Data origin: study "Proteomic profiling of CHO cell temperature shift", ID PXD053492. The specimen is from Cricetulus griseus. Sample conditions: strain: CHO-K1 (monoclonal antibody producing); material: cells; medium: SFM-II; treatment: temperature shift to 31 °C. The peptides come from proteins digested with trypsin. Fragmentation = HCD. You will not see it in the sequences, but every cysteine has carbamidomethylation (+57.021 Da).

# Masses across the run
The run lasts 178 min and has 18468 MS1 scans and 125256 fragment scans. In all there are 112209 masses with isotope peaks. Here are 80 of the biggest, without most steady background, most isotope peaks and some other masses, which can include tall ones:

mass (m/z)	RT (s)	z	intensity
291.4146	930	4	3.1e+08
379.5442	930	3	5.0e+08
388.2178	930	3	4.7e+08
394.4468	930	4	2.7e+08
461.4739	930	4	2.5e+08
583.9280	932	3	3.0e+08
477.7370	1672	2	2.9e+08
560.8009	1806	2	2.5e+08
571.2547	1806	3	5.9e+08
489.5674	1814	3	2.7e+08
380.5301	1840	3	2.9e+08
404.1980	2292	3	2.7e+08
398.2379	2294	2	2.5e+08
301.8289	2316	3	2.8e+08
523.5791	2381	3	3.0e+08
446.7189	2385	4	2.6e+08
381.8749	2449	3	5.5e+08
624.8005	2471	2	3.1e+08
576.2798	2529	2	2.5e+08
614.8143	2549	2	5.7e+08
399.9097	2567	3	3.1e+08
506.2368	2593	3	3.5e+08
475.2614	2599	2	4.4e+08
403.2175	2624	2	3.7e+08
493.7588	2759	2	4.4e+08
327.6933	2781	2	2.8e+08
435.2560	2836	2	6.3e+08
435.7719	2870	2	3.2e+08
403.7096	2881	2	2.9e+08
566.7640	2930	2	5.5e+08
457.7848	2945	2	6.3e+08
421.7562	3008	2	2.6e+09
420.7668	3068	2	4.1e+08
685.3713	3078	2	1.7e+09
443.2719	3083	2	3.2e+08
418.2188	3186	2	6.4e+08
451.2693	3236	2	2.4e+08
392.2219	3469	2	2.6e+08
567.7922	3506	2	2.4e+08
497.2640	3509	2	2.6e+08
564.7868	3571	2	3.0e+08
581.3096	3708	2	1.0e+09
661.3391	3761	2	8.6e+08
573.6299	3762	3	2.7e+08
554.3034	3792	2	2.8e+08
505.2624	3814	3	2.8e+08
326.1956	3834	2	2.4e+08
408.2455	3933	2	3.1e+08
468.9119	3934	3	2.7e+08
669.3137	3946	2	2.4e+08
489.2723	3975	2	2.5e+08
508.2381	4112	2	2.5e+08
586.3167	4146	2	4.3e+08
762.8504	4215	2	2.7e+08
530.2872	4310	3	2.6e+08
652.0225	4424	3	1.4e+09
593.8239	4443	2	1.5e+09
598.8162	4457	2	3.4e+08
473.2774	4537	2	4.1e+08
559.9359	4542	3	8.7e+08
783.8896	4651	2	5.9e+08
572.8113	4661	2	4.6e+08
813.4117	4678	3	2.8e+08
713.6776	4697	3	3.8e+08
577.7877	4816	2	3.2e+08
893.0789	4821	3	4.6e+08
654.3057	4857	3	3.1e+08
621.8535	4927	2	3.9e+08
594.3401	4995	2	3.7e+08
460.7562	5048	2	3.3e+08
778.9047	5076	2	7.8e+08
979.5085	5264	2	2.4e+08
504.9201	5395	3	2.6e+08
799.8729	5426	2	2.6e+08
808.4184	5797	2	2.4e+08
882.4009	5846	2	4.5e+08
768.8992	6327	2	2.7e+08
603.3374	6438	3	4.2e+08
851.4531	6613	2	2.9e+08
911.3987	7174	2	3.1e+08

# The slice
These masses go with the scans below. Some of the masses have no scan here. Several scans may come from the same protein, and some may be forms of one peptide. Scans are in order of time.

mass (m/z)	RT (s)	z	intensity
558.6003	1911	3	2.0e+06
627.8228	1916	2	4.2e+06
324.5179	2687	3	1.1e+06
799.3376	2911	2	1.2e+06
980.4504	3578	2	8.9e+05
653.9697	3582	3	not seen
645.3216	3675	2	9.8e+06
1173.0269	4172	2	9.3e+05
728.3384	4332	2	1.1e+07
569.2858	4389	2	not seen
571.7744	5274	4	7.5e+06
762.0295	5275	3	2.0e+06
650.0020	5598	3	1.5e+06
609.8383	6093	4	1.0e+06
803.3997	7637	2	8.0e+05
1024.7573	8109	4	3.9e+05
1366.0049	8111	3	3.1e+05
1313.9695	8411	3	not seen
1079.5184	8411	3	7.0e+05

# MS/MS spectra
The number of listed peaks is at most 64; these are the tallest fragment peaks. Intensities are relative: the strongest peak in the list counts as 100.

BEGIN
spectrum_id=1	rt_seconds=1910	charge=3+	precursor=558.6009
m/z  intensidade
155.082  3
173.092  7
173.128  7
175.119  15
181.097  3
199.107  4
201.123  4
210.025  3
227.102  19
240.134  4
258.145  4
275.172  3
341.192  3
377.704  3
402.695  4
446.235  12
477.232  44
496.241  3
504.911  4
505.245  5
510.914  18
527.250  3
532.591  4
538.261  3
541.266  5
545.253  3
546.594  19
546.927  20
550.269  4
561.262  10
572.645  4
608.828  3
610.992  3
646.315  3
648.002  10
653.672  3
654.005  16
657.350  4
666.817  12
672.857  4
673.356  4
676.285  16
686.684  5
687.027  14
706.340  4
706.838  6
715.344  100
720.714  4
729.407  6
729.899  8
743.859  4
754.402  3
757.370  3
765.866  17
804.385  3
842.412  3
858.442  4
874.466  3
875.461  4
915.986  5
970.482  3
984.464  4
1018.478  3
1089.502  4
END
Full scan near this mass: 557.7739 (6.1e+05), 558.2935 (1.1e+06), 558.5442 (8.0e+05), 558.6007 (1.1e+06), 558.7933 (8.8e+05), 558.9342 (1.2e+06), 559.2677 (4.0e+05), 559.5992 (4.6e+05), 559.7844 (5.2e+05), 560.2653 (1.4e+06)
What each peak is: 175.12 y1, 446.24 y4, 561.26 y5, 676.29 y6, 804.39 y7, 402.70 y7²⁺, 1089.50 y10, 545.25 y10²⁺, 666.82 y12²⁺, 715.34 y13²⁺, 477.23 y13³⁺, 765.87 y14²⁺, 510.91 y14³⁺, 706.34 y13-H2O²⁺, 706.84 y13-NH3²⁺, 227.10 b2-H2O, 155.08 int PG, 181.10 int TP-H2O, 199.11 int TP, 341.19 int PSR
Interpretation: (ac)-TTPSRPGMKDDAAER
Confidence in the match: 99%
From: LOW QUALITY PROTEIN: zinc finger CCHC domain-containing protein 3 (LOC100765833, A0A9J7FK84)

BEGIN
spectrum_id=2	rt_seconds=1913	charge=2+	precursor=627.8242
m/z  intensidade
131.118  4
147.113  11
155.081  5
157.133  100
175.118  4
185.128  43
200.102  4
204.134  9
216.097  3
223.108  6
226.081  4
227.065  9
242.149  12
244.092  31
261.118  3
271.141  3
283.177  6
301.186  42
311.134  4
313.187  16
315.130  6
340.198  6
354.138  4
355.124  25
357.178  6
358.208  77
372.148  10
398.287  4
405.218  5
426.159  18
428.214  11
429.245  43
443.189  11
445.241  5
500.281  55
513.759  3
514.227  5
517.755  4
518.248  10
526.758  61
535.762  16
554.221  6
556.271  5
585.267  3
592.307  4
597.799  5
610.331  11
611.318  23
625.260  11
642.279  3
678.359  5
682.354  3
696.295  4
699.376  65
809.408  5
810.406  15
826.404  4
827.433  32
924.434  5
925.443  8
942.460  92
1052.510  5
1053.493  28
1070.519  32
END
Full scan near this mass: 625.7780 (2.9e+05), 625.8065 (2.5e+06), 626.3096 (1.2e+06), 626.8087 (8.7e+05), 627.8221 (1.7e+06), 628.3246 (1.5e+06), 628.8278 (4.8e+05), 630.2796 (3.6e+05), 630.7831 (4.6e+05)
What each peak is: 147.11 y1, 204.13 y2, 301.19 y3, 358.21 y4, 429.25 y5, 500.28 y6, 699.38 y8, 827.43 y9, 942.46 y10, 1070.52 y11, 535.76 y11²⁺, 592.31 y12²⁺, 185.13 b2, 313.19 b3, 428.21 b4, 556.27 b5, 826.40 b8, 283.18 y3-H2O, 340.20 y4-H2O, 611.32 y7-NH3, 682.35 y8-NH3, 810.41 y9-NH3, 925.44 y10-NH3, 1052.51 y11-H2O, 1053.49 y11-NH3, 526.76 y11-H2O²⁺, 157.13 a2, 155.08 int GP, 200.10 int QA, 216.10 int QD-CO, 242.15 int LQ, 244.09 int QD, 271.14 int AQA, 315.13 int DQA, 357.18 int LQD, 372.15 int QDQ, 443.19 int QDQA
Interpretation: ALQDQAQAAGPGK
Confidence in the match: 99%
From: LOW QUALITY PROTEIN: zinc finger CCHC domain-containing protein 3 (LOC100765833, A0A9J7FK84)

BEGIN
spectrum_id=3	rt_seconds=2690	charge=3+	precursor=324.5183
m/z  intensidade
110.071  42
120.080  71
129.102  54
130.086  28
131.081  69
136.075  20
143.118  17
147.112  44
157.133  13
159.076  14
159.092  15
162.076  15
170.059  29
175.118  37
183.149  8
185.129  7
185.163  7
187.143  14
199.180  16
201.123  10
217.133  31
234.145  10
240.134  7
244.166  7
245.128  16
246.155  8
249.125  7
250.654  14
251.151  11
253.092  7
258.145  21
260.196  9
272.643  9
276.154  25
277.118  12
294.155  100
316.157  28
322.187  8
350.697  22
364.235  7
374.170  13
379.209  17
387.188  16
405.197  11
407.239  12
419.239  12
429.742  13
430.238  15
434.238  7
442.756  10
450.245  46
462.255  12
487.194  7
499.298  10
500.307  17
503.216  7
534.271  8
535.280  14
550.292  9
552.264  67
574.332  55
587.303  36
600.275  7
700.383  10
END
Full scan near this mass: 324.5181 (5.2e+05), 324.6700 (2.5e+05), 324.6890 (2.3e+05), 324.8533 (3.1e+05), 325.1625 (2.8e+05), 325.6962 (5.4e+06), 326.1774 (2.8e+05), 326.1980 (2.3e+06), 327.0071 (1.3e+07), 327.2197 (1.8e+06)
What each peak is: 175.12 y1, 322.19 y2, 379.21 y3, 450.25 y4, 587.30 y5, 294.16 y5²⁺, 700.38 y6, 350.70 y6²⁺, 407.24 y7²⁺, 442.76 y8²⁺, 159.08 b2, 131.08 a2, 244.17 a3, 364.24 int LLH, 110.07 imm H, 120.08 imm F
Interpretation: SALLHAGFR
Confidence in the match: 99%
From: tRNA (guanine(26)-N(2))-dimethyltransferase (H671_3g9520, A0A061IFK6)

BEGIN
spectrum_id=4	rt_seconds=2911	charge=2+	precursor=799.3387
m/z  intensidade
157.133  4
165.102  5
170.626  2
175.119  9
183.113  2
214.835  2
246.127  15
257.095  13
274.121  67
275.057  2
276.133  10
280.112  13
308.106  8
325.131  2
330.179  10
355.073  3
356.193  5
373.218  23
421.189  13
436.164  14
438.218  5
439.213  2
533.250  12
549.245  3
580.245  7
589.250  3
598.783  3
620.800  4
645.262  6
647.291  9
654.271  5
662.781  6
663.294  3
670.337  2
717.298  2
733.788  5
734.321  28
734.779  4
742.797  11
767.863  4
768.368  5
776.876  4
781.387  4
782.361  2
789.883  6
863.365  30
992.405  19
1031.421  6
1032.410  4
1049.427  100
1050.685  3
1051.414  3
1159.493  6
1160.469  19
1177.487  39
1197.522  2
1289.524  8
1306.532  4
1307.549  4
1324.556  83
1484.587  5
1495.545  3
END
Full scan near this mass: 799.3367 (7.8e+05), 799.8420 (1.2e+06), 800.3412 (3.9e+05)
What each peak is: 175.12 y1, 373.22 y3, 533.25 y4, 647.29 y5, 734.32 y6, 863.37 y7, 992.41 y8, 1049.43 y9, 1177.49 y10, 589.25 y10²⁺, 1324.56 y11, 662.78 y11²⁺, 1484.59 y12, 742.80 y12²⁺, 274.12 b2, 421.19 b3, 549.25 b4, 356.19 y3-NH3, 1031.42 y9-H2O, 1032.41 y9-NH3, 1160.47 y10-NH3, 580.25 y10-H2O²⁺, 654.27 y11-NH3²⁺, 733.79 y12-H2O²⁺, 717.30 b6-H2O, 246.13 a2, 276.13 int FQ, 280.11 int CF-CO, 308.11 int CF, 436.16 int CFQ
Interpretation: ICFQGEESNCPTR
Confidence in the match: 99%
From: LOW QUALITY PROTEIN: zinc finger CCHC domain-containing protein 3 (LOC100765833, A0A9J7FK84)

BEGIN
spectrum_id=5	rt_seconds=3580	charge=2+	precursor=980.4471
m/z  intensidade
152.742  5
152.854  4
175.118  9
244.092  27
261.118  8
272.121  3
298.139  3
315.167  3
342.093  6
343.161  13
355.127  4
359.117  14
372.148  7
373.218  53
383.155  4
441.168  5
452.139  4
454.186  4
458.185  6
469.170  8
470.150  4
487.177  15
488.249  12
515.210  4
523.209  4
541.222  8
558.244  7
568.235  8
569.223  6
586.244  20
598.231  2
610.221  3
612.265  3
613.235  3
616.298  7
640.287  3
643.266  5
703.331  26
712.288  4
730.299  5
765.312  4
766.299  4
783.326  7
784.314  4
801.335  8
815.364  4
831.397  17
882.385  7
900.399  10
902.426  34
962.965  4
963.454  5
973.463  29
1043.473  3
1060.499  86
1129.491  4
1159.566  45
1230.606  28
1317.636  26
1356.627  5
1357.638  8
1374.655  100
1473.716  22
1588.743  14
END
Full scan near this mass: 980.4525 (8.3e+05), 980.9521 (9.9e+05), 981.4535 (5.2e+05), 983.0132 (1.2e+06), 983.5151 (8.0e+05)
What each peak is: 175.12 y1, 373.22 y3, 488.25 y4, 616.30 y5, 703.33 y6, 831.40 y7, 902.43 y8, 973.46 y9, 1060.50 y10, 1159.57 y11, 1230.61 y12, 1317.64 y13, 1374.66 y14, 1473.72 y15, 1588.74 y16, 244.09 b3, 372.15 b4, 487.18 b5, 586.24 b6, 643.27 b7, 730.30 b8, 801.34 b9, 900.40 b10, 1129.49 b13, 1043.47 y10-NH3, 1356.63 y14-H2O, 1357.64 y14-NH3, 355.13 b4-NH3, 469.17 b5-H2O, 470.15 b5-NH3, 568.24 b6-H2O, 569.22 b6-NH3, 712.29 b8-H2O, 783.33 b9-H2O, 784.31 b9-NH3, 882.39 b10-H2O, 272.12 int DVG, 315.17 int VGSA, 343.16 int QDV, 359.12 int DQD, 458.19 int DQDV
Interpretation: GADQDVGSAVSAAQSQDPTR
Confidence in the match: 99%
From: Translation initiation factor eIF2B subunit delta (Eif2b4, A0A8C2MHI5)

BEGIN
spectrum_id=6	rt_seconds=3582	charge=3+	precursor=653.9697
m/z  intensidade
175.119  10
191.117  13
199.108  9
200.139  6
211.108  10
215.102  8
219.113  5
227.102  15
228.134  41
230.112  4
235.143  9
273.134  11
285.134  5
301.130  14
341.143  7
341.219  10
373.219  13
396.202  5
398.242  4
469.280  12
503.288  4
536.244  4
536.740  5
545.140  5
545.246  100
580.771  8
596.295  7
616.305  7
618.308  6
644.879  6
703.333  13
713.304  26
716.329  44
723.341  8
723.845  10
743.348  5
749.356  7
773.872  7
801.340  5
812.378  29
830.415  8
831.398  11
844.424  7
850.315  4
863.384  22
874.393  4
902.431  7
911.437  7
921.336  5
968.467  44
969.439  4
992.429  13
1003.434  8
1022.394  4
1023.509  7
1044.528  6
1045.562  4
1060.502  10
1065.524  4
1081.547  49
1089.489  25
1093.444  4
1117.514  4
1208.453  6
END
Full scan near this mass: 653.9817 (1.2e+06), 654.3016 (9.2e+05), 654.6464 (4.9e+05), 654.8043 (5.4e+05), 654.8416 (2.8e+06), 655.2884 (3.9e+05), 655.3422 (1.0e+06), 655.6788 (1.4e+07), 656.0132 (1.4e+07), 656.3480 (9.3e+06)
Same neutral mass as scan 5, in a different charge state and at about the same time. Recurring here: that scan's b9, y1, y3, y5, y6, y7, y8 and y10.
What each peak is: 175.12 y1, 373.22 y3, 616.31 y5, 703.33 y6, 831.40 y7, 902.43 y8, 1060.50 y10, 801.34 b9
Interpretation: GADQDVGSAVSAAQSQDPTR
Confidence in the match: 90%
From: Translation initiation factor eIF2B subunit delta (Eif2b4, A0A8C2MHI5)
Probably mixed in: VQIGVVGGSDYSK/2 at m/z 654.84, with 228.13 b2, 341.22 b3, 398.24 b4, 812.38 y8, 968.47 y10, 1081.55 y11

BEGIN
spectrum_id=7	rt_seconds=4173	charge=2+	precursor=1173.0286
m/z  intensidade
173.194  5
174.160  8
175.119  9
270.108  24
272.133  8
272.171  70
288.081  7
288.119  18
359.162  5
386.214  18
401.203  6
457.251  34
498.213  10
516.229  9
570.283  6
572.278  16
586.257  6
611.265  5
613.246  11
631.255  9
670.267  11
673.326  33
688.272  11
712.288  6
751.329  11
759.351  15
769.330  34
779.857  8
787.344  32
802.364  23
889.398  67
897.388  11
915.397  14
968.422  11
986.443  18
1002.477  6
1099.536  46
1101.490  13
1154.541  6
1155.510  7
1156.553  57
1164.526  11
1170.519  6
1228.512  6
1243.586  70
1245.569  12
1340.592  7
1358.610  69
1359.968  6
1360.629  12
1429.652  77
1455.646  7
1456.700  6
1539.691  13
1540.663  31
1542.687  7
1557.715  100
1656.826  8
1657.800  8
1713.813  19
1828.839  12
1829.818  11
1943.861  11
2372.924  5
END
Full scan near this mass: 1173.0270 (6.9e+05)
What each peak is: 175.12 y1, 272.17 y2, 386.21 y3, 457.25 y4, 572.28 y5, 673.33 y6, 802.36 y7, 889.40 y8, 1002.48 y9, 1099.54 y10, 1156.55 y11, 1243.59 y12, 1358.61 y13, 1429.65 y14, 1557.72 y15, 1713.81 y17, 1828.84 y18, 1943.86 y19, 288.12 b3, 401.20 b4, 516.23 b5, 631.26 b6, 688.27 b7, 787.34 b8, 915.40 b9, 986.44 b10, 1455.65 b15, 1542.69 b16, 1340.59 y13-H2O, 1539.69 y15-H2O, 1540.66 y15-NH3, 270.11 b3-H2O, 498.21 b5-H2O, 613.25 b6-H2O, 670.27 b7-H2O, 769.33 b8-H2O, 897.39 b9-H2O, 968.42 b10-H2O, 1228.51 b13-NH3, 759.35 a8, 288.08 int DDG
Interpretation: GTELDDGVQADSGPISETDANPR at M+1
Confidence in the match: 99%
From: Caspase-7 isoform X1 (Casp7, A0A9J7K6G3)

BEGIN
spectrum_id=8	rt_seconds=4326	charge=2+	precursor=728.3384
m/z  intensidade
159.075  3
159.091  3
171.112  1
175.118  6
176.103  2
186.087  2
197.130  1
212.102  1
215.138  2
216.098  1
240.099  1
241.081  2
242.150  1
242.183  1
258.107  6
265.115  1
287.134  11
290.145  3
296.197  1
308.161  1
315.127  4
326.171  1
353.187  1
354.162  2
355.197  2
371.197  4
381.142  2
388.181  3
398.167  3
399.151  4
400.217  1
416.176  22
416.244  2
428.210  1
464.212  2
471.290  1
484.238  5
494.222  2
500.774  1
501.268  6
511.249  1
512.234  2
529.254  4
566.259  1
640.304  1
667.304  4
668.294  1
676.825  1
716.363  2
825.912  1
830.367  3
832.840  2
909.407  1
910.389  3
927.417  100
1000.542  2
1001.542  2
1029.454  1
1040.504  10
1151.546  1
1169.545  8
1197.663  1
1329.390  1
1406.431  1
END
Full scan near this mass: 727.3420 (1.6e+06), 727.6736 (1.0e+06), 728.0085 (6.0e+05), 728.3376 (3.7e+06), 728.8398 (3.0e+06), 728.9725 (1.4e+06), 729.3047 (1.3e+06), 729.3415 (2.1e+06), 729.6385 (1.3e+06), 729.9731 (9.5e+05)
What each peak is: 175.12 y1, 290.15 y2, 566.26 y4, 667.30 y5, 830.37 y6, 927.42 y7, 464.21 y7²⁺, 1040.50 y8, 1169.55 y9, 159.08 b2, 287.13 b3, 416.18 b4, 529.25 b5, 909.41 y7-H2O, 910.39 y7-NH3, 640.30 y10-H2O²⁺, 398.17 b4-H2O, 399.15 b4-NH3, 511.25 b5-H2O, 512.23 b5-NH3, 388.18 a4, 501.27 a5, 186.09 int GQ, 240.10 int QE-H2O, 258.11 int QE, 265.12 int YT, 315.13 int GQE, 428.21 int GQEI
Interpretation: TGQEIPYTFEDR
Confidence in the match: 99%
From: Serine hydroxymethyltransferase (Shmt2, G3HW36)

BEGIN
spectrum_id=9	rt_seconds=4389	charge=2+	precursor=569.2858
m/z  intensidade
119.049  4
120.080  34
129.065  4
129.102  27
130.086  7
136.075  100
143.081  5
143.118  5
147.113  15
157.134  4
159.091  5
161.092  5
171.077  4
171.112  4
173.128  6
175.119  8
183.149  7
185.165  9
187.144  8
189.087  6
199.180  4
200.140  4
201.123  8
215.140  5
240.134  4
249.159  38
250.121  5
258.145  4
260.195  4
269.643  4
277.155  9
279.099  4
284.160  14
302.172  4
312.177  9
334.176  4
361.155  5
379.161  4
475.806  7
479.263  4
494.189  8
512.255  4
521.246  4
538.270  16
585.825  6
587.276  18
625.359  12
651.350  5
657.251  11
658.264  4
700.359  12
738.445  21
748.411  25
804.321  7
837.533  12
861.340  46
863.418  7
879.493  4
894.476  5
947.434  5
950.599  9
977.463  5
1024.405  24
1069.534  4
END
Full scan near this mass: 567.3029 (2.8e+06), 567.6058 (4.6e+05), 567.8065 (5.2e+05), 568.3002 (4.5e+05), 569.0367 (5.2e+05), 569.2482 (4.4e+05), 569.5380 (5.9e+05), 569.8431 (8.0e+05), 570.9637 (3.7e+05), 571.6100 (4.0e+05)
What each peak is: 147.11 y1, 258.15 b2, 587.28 b5, 700.36 b6, 863.42 b7, 129.10 y1-H2O, 130.09 y1-NH3, 240.13 b2-H2O, 136.08 imm Y
Interpretation: KEAEELYQK
Confidence in the match: 45%
From: Pro-neuregulin-1, membrane-bound isoform (Nrg1, A0A9J7H9Z8), if the peptide is right

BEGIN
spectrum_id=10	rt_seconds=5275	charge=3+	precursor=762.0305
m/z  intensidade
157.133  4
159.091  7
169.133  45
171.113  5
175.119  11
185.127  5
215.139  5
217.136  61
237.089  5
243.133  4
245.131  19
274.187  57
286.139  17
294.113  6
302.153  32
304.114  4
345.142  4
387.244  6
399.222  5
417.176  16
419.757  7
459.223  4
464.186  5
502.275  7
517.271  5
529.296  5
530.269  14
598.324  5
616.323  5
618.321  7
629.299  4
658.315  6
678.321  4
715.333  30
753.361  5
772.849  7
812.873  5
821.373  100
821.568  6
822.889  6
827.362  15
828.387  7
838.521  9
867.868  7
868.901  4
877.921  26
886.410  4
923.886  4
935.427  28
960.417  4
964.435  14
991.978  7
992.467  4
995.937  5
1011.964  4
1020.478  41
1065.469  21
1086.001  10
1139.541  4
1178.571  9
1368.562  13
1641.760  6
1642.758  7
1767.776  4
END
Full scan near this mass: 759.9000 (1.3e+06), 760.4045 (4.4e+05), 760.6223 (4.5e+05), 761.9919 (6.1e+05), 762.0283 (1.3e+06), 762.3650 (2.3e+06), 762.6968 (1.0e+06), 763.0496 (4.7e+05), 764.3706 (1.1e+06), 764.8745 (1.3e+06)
What each peak is: 175.12 y1, 274.19 y2, 827.36 y7, 964.44 y8, 1065.47 y9, 1178.57 y10, 658.32 y11²⁺, 715.33 y13²⁺, 772.85 y14²⁺, 1641.76 y15, 821.37 y15²⁺, 877.92 y16²⁺, 935.43 y17²⁺, 991.98 y18²⁺, 1020.48 y19²⁺, 1086.00 y20²⁺, 245.13 b2, 302.15 b3, 530.27 b5, 459.22 y4-NH3, 678.32 y12-NH3²⁺, 812.87 y15-NH3²⁺, 868.90 y16-H2O²⁺, 1011.96 y19-NH3²⁺, 217.14 a2, 171.11 int GL, 215.14 int LT, 286.14 int GLD, 399.22 int GLDL, 464.19 int PDGGH, 1642.76 y15 isotope
Interpretation: IMGLDLPDGGHLTHGYMSDVR
Confidence in the match: 99%
From: Serine hydroxymethyltransferase (Shmt2, G3HW36)

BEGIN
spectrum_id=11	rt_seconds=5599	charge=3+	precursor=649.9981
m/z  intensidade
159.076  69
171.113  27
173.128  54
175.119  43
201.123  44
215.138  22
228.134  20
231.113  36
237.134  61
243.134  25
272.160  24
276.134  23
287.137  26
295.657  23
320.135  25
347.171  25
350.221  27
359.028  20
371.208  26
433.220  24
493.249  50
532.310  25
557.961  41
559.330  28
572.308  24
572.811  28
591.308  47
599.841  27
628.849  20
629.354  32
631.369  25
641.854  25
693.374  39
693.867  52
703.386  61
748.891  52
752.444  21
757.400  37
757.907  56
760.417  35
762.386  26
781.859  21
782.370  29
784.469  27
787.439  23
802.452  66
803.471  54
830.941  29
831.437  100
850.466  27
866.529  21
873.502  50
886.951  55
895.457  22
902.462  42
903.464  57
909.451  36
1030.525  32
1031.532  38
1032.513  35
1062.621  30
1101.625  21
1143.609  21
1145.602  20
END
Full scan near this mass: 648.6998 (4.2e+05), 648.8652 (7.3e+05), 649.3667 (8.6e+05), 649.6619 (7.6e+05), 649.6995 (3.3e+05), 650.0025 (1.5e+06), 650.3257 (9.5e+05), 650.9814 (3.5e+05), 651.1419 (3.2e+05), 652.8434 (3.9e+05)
What each peak is: 175.12 y1, 559.33 y4, 787.44 y6, 902.46 y7, 1030.53 y8, 1143.61 y9, 572.31 y9²⁺, 628.85 y10²⁺, 693.37 y11²⁺, 757.40 y12²⁺, 830.94 y13²⁺, 159.08 b2, 287.14 b3, 886.95 b15²⁺, 748.89 y12-NH3²⁺, 347.17 int AQF, 572.81 y9²⁺ isotope, 629.35 y10²⁺ isotope, 757.91 y12²⁺ isotope, 831.44 y13²⁺ isotope, 903.46 y7 isotope, 1031.53 y8 isotope
Interpretation: SAQFQELLQDLDKQQR at M+1
Confidence in the match: 75%
Other candidates: SAQ(deam)FQELLQDLDKQQR (confidence 10%)
From: Large ribosomal subunit protein mL64 (Gadd45gip1, G3HCY3)

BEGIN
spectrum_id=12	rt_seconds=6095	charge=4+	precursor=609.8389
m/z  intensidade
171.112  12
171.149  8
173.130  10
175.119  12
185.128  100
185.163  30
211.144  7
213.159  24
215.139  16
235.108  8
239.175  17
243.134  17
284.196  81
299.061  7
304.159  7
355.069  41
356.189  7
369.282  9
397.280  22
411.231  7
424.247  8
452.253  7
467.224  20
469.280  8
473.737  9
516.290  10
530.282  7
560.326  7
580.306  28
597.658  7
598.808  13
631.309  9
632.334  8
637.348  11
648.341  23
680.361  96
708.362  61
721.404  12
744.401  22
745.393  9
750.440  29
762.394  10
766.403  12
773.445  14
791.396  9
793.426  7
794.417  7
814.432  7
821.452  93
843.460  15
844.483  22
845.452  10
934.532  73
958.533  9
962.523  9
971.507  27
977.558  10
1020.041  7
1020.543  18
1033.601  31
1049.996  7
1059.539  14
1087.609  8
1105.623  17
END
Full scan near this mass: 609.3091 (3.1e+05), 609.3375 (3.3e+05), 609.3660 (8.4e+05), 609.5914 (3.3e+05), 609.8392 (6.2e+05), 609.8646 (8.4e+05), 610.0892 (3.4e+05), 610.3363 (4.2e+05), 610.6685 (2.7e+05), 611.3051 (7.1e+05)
What each peak is: no assignments
Interpretation: unknown

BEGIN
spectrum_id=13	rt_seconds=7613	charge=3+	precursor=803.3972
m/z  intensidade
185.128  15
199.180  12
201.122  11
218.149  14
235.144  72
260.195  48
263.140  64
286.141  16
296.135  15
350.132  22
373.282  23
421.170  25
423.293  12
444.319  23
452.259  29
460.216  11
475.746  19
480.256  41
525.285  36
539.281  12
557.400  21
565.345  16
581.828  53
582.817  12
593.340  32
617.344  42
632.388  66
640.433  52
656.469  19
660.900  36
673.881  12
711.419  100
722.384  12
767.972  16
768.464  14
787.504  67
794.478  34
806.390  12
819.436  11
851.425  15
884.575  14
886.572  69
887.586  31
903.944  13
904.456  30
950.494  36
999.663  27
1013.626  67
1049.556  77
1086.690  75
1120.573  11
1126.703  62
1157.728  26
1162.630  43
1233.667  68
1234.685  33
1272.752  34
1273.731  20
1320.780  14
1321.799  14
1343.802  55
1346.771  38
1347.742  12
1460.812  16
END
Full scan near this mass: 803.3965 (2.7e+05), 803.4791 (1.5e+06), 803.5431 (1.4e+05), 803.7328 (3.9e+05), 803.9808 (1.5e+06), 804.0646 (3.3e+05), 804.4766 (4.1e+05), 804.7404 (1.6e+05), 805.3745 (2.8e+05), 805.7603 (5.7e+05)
What each peak is: no assignments
Interpretation: no peptide assigned
Several fragments fit a peptide of similar m/z: ALTGHLEEVVLALLK/2 at m/z 803.48, with 185.13 b2, 260.20 y2, 373.28 y3, 444.32 y4, 480.26 b5, 557.40 y5, 593.34 b6, 656.47 y6, 722.38 b7, 851.43 b8, 950.49 b9, 1013.63 y9, 1049.56 b10, 1126.70 y10, 1320.78 y12, 1346.77 b13

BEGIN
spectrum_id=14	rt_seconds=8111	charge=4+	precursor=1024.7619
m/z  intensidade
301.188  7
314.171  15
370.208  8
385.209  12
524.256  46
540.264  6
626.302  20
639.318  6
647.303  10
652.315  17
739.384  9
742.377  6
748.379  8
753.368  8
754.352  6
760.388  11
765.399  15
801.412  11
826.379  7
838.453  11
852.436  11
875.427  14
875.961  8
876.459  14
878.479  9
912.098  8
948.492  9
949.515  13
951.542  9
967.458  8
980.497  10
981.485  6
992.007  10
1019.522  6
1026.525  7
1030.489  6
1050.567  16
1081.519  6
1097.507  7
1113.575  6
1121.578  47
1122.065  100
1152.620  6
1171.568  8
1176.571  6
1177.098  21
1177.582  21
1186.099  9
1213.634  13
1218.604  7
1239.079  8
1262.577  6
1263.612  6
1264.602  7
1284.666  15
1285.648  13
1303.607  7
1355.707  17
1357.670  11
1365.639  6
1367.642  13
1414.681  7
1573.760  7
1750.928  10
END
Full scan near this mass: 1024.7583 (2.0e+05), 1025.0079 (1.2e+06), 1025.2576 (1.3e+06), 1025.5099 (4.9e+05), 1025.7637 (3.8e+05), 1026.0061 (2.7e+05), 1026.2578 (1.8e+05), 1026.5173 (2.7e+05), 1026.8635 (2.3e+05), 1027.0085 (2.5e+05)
What each peak is: 524.26 y4, 652.32 y5, 765.40 y6, 878.48 y7, 949.52 y8, 1050.57 y9, 1213.63 y10, 1284.67 y11, 1355.71 y12, 1750.93 y16, 875.96 y16²⁺, 1121.58 y21²⁺, 314.17 b3, 385.21 b4, 647.30 b6, 760.39 b7, 875.43 b8, 1171.57 b11, 1414.68 b13, 748.38 y6-NH3, 1176.57 y22-H2O²⁺, 1177.10 y22-NH3²⁺, 742.38 b7-H2O, 370.21 int GVNV, 876.46 y16²⁺ isotope
Interpretation: ALEAFDLDPAQWGVNVQPYSGSPANLAAYTALLQPHDR
Confidence in the match: 90%
From: Serine hydroxymethyltransferase (Shmt2, G3HW36)

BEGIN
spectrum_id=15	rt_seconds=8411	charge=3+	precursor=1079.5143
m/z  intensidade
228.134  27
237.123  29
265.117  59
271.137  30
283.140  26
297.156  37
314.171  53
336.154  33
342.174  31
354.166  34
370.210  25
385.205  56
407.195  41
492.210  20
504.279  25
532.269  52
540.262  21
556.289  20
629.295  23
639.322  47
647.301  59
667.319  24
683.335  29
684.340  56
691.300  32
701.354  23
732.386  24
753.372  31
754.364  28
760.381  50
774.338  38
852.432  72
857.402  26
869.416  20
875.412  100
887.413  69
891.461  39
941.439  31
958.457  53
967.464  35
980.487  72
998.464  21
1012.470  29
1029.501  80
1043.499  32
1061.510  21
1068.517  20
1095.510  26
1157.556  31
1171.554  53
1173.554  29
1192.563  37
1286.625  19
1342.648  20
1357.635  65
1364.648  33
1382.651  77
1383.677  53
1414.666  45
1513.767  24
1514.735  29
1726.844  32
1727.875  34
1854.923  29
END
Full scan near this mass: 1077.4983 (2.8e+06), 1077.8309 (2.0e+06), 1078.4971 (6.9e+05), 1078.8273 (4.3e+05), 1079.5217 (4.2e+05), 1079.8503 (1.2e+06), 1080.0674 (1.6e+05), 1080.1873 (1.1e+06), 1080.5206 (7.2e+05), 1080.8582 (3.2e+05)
Compared with scan 14, this peptide measures about 859.50 Da lighter. Recurring here: that scan's b3, b4, b6, b7, b8, b11 and b13.
What each peak is: 354.17 y3, 891.46 y9, 1382.65 y14, 314.17 b3, 385.21 b4, 532.27 b5, 647.30 b6, 760.38 b7, 875.41 b8, 1043.50 b10, 1171.55 b11, 1357.64 b12, 1414.67 b13, 1726.84 b16, 1854.92 b17, 336.15 y3-H2O, 407.20 y4-H2O, 1364.65 y14-H2O, 629.30 b6-H2O, 857.40 b8-H2O, 504.28 a5, 732.39 a7, 271.14 int GVN, 283.14 int PAN, 297.16 int PAQ, 342.17 int NVQ, 370.21 int GVNV, 492.21 int PYSGS, 639.32 int PAQWGV
Interpretation: ALEAFDLDPAQWGVNVQPYSGSPANLAAYTA
Confidence in the match: 90%
From: Serine hydroxymethyltransferase (Shmt2, G3HW36)

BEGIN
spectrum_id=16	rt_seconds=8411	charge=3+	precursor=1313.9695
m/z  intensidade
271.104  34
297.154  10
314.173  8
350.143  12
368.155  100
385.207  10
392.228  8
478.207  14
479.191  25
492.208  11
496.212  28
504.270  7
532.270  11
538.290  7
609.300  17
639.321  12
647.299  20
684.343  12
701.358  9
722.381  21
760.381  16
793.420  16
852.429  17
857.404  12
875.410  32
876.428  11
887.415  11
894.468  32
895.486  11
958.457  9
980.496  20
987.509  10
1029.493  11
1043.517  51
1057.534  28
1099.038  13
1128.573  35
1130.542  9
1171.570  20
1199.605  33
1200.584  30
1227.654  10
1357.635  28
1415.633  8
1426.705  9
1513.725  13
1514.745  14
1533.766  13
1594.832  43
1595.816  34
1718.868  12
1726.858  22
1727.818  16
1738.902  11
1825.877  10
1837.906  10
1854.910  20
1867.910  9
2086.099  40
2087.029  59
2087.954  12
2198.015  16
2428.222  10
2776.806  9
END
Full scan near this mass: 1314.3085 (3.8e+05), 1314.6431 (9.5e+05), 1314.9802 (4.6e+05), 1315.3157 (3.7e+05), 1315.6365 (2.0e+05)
Compared with scan 14, the neutral mass is about 156.13 Da lighter. Shared peaks include scan 14's b3, b4, b6, b7, b8 and b11.
What each peak is: 271.10 y2, 368.16 y3, 496.21 y4, 609.30 y5, 722.38 y6, 793.42 y7, 894.47 y8, 1057.53 y9, 1128.57 y10, 1199.61 y11, 1426.71 y13, 1594.83 y15, 1738.90 y17, 1825.88 y18, 314.17 b3, 385.21 b4, 532.27 b5, 647.30 b6, 760.38 b7, 875.41 b8, 1043.52 b10, 1171.57 b11, 1357.64 b12, 1513.73 b14, 1726.86 b16, 1854.91 b17, 350.14 y3-H2O, 478.21 y4-H2O, 479.19 y4-NH3, 1099.04 y21-NH3²⁺, 857.40 b8-H2O, 1837.91 b17-NH3, 297.15 int PAQ, 492.21 int PYSGS, 639.32 int PAQWGV
Interpretation: ALEAFDLDPAQWGVNVQPYSGSPANLAAYTALLQPHD
Confidence in the match: 99%
From: Serine hydroxymethyltransferase (Shmt2, G3HW36)

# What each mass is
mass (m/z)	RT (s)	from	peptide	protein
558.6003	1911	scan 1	(ac)-TTPSRPGMKDDAAER	LOW QUALITY PROTEIN: zinc finger CCHC domain-containing protein 3 (A0A9J7FK84)
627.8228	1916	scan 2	ALQDQAQAAGPGK	LOW QUALITY PROTEIN: zinc finger CCHC domain-containing protein 3 (A0A9J7FK84)
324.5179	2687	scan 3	SALLHAGFR	tRNA (guanine(26)-N(2))-dimethyltransferase (A0A061IFK6)
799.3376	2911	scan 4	ICFQGEESNCPTR	LOW QUALITY PROTEIN: zinc finger CCHC domain-containing protein 3 (A0A9J7FK84)
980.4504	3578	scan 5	GADQDVGSAVSAAQSQDPTR	Eif2b4
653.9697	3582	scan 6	GADQDVGSAVSAAQSQDPTR	Eif2b4
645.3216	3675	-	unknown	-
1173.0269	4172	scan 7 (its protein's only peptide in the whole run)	GTELDDGVQADSGPISETDANPR at M+1	Casp7 (rests on one peptide)
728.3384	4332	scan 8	TGQEIPYTFEDR	Shmt2
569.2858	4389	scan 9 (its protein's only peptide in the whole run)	KEAEELYQK (only a guess)	Nrg1, if the peptide is right (rests on one peptide)
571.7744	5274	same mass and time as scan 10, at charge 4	IMGLDLPDGGHLTHGYMSDVR	Shmt2
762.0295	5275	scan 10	IMGLDLPDGGHLTHGYMSDVR	Shmt2
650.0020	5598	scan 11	SAQFQELLQDLDKQQR at M+1 (modification uncertain)	Gadd45gip1
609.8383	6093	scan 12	unknown	-
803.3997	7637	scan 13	unknown	-
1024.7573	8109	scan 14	ALEAFDLDPAQWGVNVQPYSGSPANLAAYTALLQPHDR	Shmt2
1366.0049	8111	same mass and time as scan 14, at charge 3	ALEAFDLDPAQWGVNVQPYSGSPANLAAYTALLQPHDR	Shmt2
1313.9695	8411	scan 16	ALEAFDLDPAQWGVNVQPYSGSPANLAAYTALLQPHD	Shmt2
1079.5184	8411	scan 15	ALEAFDLDPAQWGVNVQPYSGSPANLAAYTA	Shmt2

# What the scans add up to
- Scans 1, 2 and 4: 3 peptides of LOW QUALITY PROTEIN: zinc finger CCHC domain-containing protein 3 (LOC100765833, A0A9J7FK84). These scans cover residues 214-241 and 248-260 of its 482 residues.
- Scans 8, 10, 14, 15 and 16: 5 peptides of Serine hydroxymethyltransferase (Shmt2, G3HW36). These scans cover residues 123-181 and 303-314 of its 504 residues.